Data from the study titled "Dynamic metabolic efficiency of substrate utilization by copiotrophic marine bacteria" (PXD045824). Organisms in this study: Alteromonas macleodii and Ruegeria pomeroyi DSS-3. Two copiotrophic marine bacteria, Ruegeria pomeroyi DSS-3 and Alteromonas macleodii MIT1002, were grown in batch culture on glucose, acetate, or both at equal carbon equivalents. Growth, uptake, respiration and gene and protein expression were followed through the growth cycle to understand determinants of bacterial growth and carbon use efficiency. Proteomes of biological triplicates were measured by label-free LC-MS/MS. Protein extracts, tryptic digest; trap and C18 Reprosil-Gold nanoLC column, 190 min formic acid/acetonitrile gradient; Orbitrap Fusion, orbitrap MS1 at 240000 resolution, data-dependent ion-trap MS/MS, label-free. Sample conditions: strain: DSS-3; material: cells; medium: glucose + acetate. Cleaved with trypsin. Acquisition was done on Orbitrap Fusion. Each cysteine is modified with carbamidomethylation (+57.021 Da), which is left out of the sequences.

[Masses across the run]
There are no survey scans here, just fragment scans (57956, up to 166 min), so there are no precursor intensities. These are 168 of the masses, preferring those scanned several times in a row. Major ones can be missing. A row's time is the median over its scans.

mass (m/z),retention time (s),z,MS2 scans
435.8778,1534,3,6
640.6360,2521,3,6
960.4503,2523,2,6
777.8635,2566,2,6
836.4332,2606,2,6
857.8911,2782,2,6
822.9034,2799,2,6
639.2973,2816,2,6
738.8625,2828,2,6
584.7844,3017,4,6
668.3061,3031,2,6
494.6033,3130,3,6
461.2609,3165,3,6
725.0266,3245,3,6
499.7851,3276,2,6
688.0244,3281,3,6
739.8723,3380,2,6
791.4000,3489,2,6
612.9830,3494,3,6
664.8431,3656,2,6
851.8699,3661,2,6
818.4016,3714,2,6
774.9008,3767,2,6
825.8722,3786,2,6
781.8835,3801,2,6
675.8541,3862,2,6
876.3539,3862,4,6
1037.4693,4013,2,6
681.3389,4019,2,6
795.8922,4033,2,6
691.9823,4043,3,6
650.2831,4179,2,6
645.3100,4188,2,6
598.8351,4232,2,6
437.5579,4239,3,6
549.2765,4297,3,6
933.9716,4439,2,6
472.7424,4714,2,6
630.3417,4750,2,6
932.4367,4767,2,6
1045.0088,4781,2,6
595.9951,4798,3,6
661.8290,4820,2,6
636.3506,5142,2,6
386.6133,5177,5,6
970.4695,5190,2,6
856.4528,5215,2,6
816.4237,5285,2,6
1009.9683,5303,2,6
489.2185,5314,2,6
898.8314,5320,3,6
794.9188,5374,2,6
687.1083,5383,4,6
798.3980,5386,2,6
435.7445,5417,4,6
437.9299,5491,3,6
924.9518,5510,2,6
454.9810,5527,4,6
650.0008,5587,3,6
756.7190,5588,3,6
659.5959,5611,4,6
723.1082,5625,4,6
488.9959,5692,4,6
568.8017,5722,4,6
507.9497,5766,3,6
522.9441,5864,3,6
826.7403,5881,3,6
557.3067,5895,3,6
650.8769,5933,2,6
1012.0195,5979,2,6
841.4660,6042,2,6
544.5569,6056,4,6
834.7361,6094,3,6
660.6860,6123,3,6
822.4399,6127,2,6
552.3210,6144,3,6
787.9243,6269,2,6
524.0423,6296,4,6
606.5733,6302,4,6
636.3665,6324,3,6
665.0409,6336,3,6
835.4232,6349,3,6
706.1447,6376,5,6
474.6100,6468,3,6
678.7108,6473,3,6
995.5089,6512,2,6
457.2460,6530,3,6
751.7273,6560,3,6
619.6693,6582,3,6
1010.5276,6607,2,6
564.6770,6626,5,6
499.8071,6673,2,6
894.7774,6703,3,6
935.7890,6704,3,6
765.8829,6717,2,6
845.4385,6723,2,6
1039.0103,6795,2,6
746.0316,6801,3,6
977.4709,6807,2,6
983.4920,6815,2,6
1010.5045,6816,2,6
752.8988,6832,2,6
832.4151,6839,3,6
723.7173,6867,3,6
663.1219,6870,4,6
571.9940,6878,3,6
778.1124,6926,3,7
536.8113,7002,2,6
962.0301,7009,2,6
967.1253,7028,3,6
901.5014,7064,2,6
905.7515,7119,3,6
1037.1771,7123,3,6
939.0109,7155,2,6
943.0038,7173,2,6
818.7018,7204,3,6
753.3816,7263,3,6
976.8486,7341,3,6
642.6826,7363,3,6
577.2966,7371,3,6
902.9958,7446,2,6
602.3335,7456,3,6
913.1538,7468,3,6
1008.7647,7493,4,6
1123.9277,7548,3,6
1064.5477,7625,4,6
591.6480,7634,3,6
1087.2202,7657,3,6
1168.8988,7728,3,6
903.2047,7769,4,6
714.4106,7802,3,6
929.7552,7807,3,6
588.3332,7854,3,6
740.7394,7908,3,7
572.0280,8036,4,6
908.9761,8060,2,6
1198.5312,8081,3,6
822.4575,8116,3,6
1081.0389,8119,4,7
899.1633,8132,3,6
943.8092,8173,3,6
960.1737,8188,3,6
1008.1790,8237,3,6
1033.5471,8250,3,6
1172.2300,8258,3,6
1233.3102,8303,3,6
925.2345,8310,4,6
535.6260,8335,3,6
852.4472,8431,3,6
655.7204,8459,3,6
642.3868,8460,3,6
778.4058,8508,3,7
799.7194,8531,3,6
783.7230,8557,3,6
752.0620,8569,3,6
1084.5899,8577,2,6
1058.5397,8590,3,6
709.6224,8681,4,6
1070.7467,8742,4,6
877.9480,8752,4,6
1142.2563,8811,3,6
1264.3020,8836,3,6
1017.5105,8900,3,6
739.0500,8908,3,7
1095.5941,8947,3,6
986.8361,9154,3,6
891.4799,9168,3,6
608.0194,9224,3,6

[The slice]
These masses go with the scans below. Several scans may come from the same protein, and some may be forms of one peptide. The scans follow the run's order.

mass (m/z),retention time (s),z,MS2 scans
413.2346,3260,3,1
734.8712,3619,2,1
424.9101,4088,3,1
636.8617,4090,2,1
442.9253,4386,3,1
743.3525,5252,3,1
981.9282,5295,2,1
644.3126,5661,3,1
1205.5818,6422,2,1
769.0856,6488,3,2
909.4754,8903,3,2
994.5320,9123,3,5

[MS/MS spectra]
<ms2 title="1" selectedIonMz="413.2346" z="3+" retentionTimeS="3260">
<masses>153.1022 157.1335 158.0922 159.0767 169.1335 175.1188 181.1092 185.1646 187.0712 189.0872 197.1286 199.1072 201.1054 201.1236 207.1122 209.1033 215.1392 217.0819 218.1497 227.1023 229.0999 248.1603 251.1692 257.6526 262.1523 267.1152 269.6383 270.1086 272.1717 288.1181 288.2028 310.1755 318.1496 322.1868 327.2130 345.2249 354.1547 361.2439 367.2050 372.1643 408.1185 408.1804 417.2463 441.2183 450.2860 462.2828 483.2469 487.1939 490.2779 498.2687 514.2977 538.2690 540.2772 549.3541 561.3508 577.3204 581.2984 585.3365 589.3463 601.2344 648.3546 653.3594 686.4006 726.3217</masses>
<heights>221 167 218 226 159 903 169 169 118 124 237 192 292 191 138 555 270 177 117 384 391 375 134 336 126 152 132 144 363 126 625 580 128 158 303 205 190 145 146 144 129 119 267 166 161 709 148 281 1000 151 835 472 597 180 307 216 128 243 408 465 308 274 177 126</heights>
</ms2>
Peptide: KGAPEGLAPEIR
Estimated probability: 99%
Protein: histidine kinase (ntrY, Q5LRN9)
Ion assignments:
y1-NH3 158.09
y1 175.12
y4++ 257.65
y2 288.20
y3 417.25
y4 514.30
b6 540.28
y5 585.34
b7 653.36
Likely co-fragmented peptide: HAYDNVPMYK (3+), giving b2 209.10, y2 310.18, b3 372.16, y3 441.22, b4 487.19, y4 538.27, b5 601.23

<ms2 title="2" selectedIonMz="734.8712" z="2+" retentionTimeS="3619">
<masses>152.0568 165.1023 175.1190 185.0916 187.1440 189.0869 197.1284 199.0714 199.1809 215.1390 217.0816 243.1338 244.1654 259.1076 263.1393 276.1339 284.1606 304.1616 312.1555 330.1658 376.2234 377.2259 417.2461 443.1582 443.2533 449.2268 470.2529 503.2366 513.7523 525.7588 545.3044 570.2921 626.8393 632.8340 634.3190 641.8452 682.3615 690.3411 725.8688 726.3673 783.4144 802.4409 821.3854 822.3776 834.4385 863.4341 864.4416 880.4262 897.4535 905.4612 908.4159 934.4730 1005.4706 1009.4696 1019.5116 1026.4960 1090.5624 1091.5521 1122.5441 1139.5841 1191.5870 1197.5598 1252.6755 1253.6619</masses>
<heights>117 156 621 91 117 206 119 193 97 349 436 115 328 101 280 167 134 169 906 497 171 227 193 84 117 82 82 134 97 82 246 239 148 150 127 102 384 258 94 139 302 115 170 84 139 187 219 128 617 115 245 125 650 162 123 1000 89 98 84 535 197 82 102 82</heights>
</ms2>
Peptide: DTLLENTHQIER
Estimated probability: 99%
Protein: histidine kinase (ntrY, Q5LRN9)
Ion assignments:
y1 175.12
int. TL-CO 187.14
a2 189.09
int. TL-H2O 197.13
b2-H2O 199.07
int. TL 215.14
b2 217.08
int. LE 243.13
y2 304.16
b3-H2O 312.16
b3 330.17
y3 417.25
b4 443.25
y7++ 449.23
y8++ 513.75
y4 545.30
y9++ 570.29
y10++ 626.84
y5 682.36
p-H2O++ 725.87
p-NH3++ 726.37
y6 783.41
y7-NH3 880.43
y7 897.45
y8-NH3 1009.47
y8 1026.50
y9-NH3 1122.54
y9 1139.58
y10 1252.68

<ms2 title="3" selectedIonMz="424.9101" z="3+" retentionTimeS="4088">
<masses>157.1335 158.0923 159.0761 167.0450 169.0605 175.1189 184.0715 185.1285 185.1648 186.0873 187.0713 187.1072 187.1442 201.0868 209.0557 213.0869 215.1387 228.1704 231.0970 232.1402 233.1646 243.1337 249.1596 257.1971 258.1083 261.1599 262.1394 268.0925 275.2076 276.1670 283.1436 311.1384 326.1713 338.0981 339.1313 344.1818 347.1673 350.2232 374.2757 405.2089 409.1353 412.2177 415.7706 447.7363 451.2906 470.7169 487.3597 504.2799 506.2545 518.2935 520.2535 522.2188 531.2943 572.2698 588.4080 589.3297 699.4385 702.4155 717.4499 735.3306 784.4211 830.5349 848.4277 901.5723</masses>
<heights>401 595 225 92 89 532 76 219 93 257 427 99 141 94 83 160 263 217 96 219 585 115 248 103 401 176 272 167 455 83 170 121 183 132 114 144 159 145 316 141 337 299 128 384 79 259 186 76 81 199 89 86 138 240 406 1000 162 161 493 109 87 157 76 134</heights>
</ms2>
Peptide: NAGEAIETLVKK
Estimated probability: 99%
Protein: histidine kinase (ntrY, Q5LRN9)
Ion assignments:
a2 158.09
b2-NH3 169.06
b2 186.09
y2-H2O 257.20
int. AGE 258.11
y2 275.21
int. IET-H2O 326.17
int. IET 344.18
y6-H2O++ 350.22
y3 374.28
y7++ 415.77
y8++ 451.29
y4 487.36
y5 588.41
y6-H2O 699.44
y6 717.45
y7 830.53
y8 901.57

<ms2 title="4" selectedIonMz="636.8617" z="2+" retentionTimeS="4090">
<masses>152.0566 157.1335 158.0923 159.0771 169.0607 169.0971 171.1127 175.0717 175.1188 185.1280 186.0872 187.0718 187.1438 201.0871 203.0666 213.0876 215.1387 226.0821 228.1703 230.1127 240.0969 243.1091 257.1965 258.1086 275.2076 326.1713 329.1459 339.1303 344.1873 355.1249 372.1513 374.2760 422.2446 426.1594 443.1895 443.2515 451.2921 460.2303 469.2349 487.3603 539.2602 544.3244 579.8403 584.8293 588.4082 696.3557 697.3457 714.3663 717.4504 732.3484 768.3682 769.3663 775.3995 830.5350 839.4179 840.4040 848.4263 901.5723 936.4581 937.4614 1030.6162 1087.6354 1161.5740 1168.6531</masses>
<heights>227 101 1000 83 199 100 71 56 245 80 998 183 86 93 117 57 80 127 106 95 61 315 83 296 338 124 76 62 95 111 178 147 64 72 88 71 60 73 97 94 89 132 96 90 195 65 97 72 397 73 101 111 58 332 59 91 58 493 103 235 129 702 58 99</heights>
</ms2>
The same neutral mass as scan 3, in a different charge state and at about the same time. The peaks in common include that scan's y2, y3, y4, y5, y6, y7, y8 and y8++.
Peptide: NAGEAIETLVKK
Estimated probability: 99%
Protein: histidine kinase (ntrY, Q5LRN9)
Ion assignments:
int. AI-CO 157.13
a2 158.09
int. GE-CO 159.08
b2-NH3 169.06
int. AI 185.13
b2 186.09
int. GE 187.07
int. TL-CO 187.14
int. EA 201.09
int. TL 215.14
b3-NH3 226.08
int. VK 228.17
int. AGE-H2O 240.10
b3 243.11
y2-H2O 257.20
int. AGE 258.11
y2 275.21
int. AGEA 329.15
b4-NH3 355.12
b4 372.15
y3 374.28
b5-NH3 426.16
b5 443.19
int. ETLV 443.25
y8++ 451.29
y4 487.36
y10++ 544.32
y11++ 579.84
y5 588.41
y6 717.45
y7 830.54
y8 901.57
y9 1030.62
y10 1087.64

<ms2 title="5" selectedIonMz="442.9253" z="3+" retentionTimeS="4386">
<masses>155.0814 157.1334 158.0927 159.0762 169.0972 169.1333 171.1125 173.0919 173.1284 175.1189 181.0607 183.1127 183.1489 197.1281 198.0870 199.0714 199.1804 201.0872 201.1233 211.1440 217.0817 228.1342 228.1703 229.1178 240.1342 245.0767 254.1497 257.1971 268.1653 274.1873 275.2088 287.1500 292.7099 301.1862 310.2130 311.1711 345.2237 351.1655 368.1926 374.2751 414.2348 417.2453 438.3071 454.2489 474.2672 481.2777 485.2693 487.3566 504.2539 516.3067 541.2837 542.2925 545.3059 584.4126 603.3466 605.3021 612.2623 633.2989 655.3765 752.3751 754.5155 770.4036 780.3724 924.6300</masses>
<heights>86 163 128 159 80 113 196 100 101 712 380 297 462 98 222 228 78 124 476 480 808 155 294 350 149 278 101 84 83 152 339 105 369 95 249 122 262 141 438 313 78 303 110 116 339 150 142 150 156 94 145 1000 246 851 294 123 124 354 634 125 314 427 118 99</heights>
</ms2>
Peptide: DEGTGLGLPIVKK
Estimated probability: 99%
Protein: histidine kinase (ntrY, Q5LRN9)
Ion assignments:
a2 217.08
int. GLG 228.13
b2 245.08
y2-H2O 257.20
int. GLP 268.17
y2 275.21
y5++ 292.71
int. PIV 310.21
y3 374.28
int. PIVK 438.31
y4 487.36
y5 584.41
b7-H2O 612.26
y7 754.52
y9 924.63
Likely co-fragmented peptide: FRAEEFAEAVR (3+), giving y1 175.12, y2 274.19, y3 345.22, y4 474.27, b4 504.25, y5 545.31, b5 633.30, b6 780.37

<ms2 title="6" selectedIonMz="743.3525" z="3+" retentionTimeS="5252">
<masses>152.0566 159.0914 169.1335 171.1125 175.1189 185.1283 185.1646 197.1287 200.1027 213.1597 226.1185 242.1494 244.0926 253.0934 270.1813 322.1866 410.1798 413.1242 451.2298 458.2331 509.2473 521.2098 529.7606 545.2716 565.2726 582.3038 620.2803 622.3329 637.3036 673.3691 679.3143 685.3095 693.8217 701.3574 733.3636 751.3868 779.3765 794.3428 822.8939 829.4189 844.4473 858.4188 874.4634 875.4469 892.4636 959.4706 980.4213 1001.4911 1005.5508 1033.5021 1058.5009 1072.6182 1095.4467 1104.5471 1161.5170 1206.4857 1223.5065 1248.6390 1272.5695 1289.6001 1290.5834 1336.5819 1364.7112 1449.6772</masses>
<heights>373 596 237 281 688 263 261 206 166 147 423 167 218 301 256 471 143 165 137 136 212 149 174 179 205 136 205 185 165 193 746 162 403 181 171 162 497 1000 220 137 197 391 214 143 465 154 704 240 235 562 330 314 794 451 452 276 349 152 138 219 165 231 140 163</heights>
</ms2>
Peptide: AAQTNGHVIIQDWDNNEFR
Estimated probability: 99%
Protein: histidine kinase (ntrY, Q5LRN9)
Ion assignments:
immonium W 159.09
y1 175.12
int. VI-CO 185.16
int. AQ 200.10
int. VI 213.16
y3++ 226.12
int. IQ 242.15
int. QD 244.09
y2 322.19
int. TNGH 410.18
y3 451.23
y4 565.27
y5 679.31
a8 751.39
b8 779.38
y6 794.34
b9 892.46
y7 980.42
b10 1005.55
y8 1095.45
y9-NH3 1206.49
y9 1223.51
b12 1248.64
y10 1336.58
y11 1449.68

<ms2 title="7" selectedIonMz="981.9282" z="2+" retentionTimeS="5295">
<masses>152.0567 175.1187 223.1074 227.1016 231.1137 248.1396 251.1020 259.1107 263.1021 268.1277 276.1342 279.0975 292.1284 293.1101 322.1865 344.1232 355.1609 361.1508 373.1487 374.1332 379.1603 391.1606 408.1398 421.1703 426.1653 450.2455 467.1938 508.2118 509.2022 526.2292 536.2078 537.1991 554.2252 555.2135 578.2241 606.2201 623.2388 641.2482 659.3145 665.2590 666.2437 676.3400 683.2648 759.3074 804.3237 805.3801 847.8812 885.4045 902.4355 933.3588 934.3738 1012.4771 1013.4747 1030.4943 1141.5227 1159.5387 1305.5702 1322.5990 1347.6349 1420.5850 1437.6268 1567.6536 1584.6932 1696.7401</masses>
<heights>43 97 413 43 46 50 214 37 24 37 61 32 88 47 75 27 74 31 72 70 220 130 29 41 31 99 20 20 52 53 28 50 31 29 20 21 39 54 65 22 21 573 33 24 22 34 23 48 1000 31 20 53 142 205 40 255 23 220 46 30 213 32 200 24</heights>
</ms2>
Peptide: SYQFDYEQPEPEQFR
Estimated probability: 99%
Protein: histidine kinase (ntrY, Q5LRN9)
Ion assignments:
y1 175.12
a2 223.11
int. PE 227.10
int. QF-CO 248.14
b2 251.10
int. FD 263.10
int. QF 276.13
int. DY 279.10
int. YQ 292.13
int. YE 293.11
y2 322.19
int. EQP 355.16
b3-H2O 361.15
b3 379.16
int. QFD 391.16
int. DYE 408.14
int. YEQ 421.17
int. FDY 426.17
y3 450.25
b4-NH3 509.20
b4 526.23
int. YQFD 554.23
b5-H2O 623.24
y5-NH3 659.31
y5 676.34
b6 804.32
y6 805.38
y13-H2O++ 847.88
y7-NH3 885.40
y7 902.44
b7 933.36
y8-H2O 1012.48
y8-NH3 1013.47
y8 1030.49
y9-H2O 1141.52
y9 1159.54
y10-NH3 1305.57
y10 1322.60
y11 1437.63
y12-NH3 1567.65
y12 1584.69

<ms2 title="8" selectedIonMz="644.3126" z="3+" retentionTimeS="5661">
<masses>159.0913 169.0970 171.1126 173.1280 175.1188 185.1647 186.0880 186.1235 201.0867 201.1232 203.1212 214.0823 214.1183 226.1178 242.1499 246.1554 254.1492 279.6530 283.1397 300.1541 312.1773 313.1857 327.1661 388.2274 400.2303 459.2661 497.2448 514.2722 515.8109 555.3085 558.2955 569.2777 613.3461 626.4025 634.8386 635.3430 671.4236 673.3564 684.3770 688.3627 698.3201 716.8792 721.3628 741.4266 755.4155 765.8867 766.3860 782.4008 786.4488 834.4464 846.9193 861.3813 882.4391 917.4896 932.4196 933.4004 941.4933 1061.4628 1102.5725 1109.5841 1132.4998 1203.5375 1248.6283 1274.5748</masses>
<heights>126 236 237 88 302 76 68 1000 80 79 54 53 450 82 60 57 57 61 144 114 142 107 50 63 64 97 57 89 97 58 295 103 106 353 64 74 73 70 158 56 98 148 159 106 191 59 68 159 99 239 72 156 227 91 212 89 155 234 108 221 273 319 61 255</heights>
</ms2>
Peptide: NVVGSSLAAAEAYEQEHR
Estimated probability: 99%
Protein: histidine kinase (ntrY, Q5LRN9)
Ion assignments:
int. SL-CO 173.13
y1 175.12
a2 186.12
int. AE 201.09
int. SL 201.12
b2 214.12
y2 312.18
b3 313.19
y4 569.28
y5 698.32
b9-NH3 782.40
y6 861.38
y7 932.42
y8 1061.46
y9 1132.50
y10 1203.54
y11 1274.57

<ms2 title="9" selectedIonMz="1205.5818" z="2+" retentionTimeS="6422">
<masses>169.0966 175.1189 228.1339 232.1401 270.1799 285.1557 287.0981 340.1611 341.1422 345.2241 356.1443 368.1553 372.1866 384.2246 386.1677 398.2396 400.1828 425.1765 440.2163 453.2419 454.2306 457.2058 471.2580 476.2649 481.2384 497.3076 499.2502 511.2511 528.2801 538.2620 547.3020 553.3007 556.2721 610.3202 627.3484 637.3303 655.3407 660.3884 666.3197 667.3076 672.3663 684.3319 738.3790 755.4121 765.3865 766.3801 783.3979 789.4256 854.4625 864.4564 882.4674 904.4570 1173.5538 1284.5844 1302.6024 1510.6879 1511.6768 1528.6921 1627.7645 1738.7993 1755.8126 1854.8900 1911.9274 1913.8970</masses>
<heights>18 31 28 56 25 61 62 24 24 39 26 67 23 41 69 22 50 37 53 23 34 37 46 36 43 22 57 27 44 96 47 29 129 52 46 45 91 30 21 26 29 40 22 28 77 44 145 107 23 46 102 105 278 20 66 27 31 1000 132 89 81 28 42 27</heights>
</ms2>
Peptide: VGGGDLGVQVPEEPGDDEIAMLGR
Estimated probability: 99%
Protein: histidine kinase (ntrY, Q5LRN9)
Ion assignments:
y1 175.12
int. VQ 228.13
y2 232.14
int. LGV 270.18
int. GVQ 285.16
int. GGGD 287.10
y3 345.22
int. PEE 356.14
b5-H2O 368.16
int. GVQV 384.22
b5 386.17
int. LGVQ 398.24
int. QVPE 454.23
a6 471.26
y4 476.26
b6-H2O 481.24
b6 499.25
a7 528.28
b7-H2O 538.26
y5 547.30
b7 556.27
a8 627.35
b8-H2O 637.33
b8 655.34
y6 660.39
b9-H2O 765.39
b9-NH3 766.38
b9 783.40
y7 789.43
b10-H2O 864.46
b10 882.47
y8 904.46
y11 1173.55
y12-H2O 1284.58
y12 1302.60
y14-H2O 1510.69
y14-NH3 1511.68
y14 1528.69
y15 1627.76
y16-NH3 1738.80
y16 1755.81
y17 1854.89
y18 1911.93

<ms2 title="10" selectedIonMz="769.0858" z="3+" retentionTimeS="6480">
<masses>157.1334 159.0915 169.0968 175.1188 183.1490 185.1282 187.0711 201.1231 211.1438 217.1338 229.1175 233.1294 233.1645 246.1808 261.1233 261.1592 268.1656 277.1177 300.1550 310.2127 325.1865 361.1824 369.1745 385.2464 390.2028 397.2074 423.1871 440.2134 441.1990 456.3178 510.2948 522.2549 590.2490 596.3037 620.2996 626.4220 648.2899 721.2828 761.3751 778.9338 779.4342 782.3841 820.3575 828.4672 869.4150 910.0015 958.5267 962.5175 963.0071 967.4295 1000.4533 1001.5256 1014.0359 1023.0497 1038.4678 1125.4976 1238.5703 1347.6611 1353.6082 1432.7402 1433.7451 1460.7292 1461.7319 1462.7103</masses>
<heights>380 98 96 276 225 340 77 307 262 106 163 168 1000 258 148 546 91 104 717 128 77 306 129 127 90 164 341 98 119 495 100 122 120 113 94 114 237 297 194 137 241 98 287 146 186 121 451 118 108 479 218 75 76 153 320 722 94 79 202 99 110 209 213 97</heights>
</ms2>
Peptide: LFEPYVTTRDEGTGLGLPIVK
Estimated probability: 90%
Protein: histidine kinase (ntrY, Q5LRN9)
Ion assignments:
a2 233.16
y2 246.18
b2 261.16
int. GLP 268.17
int. PIV 310.21
b3 390.20
y4 456.32
y6 626.42
y15++ 778.93
y15++ M+1 779.43
y16++ 828.47
y17++ 910.00
y18++ 958.53
y19-H2O++ 1014.04
y19++ 1023.05

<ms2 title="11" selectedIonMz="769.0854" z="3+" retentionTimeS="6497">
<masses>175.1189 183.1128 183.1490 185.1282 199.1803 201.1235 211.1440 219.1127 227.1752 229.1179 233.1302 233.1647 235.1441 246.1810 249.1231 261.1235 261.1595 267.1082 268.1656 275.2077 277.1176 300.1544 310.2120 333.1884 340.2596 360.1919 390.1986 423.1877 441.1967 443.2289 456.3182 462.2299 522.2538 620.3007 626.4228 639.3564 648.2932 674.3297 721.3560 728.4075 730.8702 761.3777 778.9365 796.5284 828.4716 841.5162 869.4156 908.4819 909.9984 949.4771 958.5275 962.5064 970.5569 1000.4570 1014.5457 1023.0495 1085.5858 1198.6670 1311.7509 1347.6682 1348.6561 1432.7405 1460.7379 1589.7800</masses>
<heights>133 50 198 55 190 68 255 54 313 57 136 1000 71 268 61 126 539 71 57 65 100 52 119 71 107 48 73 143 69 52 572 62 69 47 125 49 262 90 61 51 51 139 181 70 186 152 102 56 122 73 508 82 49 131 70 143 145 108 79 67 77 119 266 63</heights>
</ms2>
Same precursor as scan 10 and at about the same time. Shared peaks include that scan's y2, y4, y6, y15++, y16++, y17++, y18++ and y19++.
Peptide: LFEPYVTTRDEGTGLGLPIVK
Estimated probability: 99%
Protein: histidine kinase (ntrY, Q5LRN9)
Ion assignments:
int. VT-H2O 183.11
int. LP-CO 183.15
int. VT 201.12
int. LP 211.14
int. PY-CO 233.13
a2 233.16
y2 246.18
int. FE-CO 249.12
int. PY 261.12
b2 261.16
int. GLP 268.17
int. FE 277.12
int. PIV 310.21
int. PYV 360.19
b3 390.20
y4 456.32
y6 626.42
y18+++ 639.36
y14++ 728.41
y15++ 778.94
y8 796.53
y16++ 828.47
y17++ 910.00
y18++ 958.53
y19++ 1023.05
y12 1198.67

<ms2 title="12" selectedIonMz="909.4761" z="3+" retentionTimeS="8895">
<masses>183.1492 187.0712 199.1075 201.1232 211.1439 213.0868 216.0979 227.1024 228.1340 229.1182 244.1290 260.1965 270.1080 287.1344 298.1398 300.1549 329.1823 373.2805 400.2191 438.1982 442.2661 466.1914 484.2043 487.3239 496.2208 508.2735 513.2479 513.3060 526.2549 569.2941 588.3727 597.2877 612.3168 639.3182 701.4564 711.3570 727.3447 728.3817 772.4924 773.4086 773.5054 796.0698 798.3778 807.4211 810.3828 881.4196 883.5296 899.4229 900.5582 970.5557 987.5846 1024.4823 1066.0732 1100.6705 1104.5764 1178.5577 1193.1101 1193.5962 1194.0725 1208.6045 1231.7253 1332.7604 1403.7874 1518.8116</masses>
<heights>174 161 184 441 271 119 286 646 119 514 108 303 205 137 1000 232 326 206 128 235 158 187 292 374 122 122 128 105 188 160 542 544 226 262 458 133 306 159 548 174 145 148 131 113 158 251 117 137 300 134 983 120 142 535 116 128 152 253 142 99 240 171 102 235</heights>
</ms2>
Peptide: ADLPEAPLMGNVDATMLSQALTNLIK
Estimated probability: 99%
Protein: histidine kinase (ntrY, Q5LRN9)
Ion assignments:
int. LP-CO 183.15
b2 187.07
int. PE-CO 199.11
int. LS 201.12
int. LP 211.14
int. SQ 216.10
int. PE 227.10
int. NL 228.13
int. DL 229.12
y2 260.20
int. SQA 287.13
int. PEA 298.14
b3 300.15
int. LSQ 329.18
y3 373.28
int. LSQA 400.22
y8-NH3++ 442.27
y4 487.32
int. PEAPL 508.27
int. PLMGN 513.25
b5 526.25
a6 569.29
y5 588.37
b6 597.29
int. PLMGNV 612.32
int. PEAPLM 639.32
y6 701.46
y7 772.49
b8 807.42
y8-NH3 883.53
y8 900.56
y9-NH3 970.56
y9 987.58
y10 1100.67
b12 1208.60
y12 1332.76
y13 1403.79
y14 1518.81

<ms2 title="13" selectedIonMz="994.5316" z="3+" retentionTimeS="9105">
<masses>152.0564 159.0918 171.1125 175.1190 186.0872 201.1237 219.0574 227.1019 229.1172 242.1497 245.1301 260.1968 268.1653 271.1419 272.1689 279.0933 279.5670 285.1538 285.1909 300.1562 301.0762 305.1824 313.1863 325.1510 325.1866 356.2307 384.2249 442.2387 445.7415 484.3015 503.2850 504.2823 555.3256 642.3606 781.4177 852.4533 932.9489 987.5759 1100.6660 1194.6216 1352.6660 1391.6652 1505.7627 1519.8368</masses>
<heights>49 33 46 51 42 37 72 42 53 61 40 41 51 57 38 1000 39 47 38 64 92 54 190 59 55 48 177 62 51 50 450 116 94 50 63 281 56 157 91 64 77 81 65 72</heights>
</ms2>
Relative to scan 12, this peptide measures about 255.17 Da heavier. Shared peaks include that scan's y2, y9 and y10. Shifted by that mass: scan 12's b2 to 442.24 (b4 here), b3 to 555.33 (b5 here), b5 to 781.42 (b7 here), b6 to 852.45 (b8 here).
Peptide: VRADLPEAPLMGNVDATMLSQALTNLIK
Estimated probability: 90%
Protein: histidine kinase (ntrY, Q5LRN9)
Ion assignments:
y2 260.20
b4 442.24
b5 555.33
b7 781.42
b8 852.45
b18-NH3++ 932.95
y9 987.58
y10 1100.67

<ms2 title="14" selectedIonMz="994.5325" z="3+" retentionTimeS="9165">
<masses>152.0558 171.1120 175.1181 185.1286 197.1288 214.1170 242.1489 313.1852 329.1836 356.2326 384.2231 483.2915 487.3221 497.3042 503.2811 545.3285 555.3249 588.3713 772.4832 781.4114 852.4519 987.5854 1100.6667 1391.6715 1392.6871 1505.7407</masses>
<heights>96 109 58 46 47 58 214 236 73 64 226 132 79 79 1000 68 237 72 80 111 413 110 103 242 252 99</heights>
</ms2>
The same precursor as scan 13. The peaks in common include that scan's b5, b7, b8, y9 and y10.
Peptide: VRADLPEAPLMGNVDATMLSQALTNLIK
Estimated probability: 90%
Protein: histidine kinase (ntrY, Q5LRN9)
Ion assignments:
int. LSQ 329.18
y4 487.32
b5 555.32
y5 588.37
y7 772.48
b7 781.41
b8 852.45
y9 987.59
y10 1100.67
Likely co-fragmented peptide: AVAAAVLGDGNAVEFVPTTGK (2+), giving b2 171.11, b3 242.15, b4 313.19, b5 384.22, b6 483.29, y5 503.28, y14 1391.67

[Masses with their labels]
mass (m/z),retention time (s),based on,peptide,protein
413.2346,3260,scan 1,KGAPEGLAPEIR,ntrY
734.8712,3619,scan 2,DTLLENTHQIER,ntrY
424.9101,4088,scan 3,NAGEAIETLVKK,ntrY
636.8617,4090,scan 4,NAGEAIETLVKK,ntrY
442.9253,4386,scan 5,DEGTGLGLPIVKK,ntrY
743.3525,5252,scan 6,AAQTNGHVIIQDWDNNEFR,ntrY
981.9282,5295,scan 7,SYQFDYEQPEPEQFR,ntrY
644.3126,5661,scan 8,NVVGSSLAAAEAYEQEHR,ntrY
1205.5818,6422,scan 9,VGGGDLGVQVPEEPGDDEIAMLGR,ntrY
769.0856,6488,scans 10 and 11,LFEPYVTTRDEGTGLGLPIVK,ntrY
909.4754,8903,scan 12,ADLPEAPLMGNVDATMLSQALTNLIK,ntrY
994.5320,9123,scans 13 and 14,VRADLPEAPLMGNVDATMLSQALTNLIK,ntrY

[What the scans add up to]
- Scans 1, 2, 3, 4, 5, 6, 7, 8, 9, 10, 11, 12, 13 and 14: 11 peptides of histidine kinase (ntrY, Q5LRN9). These scans cover residues 136-153, 216-249, 340-363, 377-388, 606-656 and 684-705 of its 761 residues.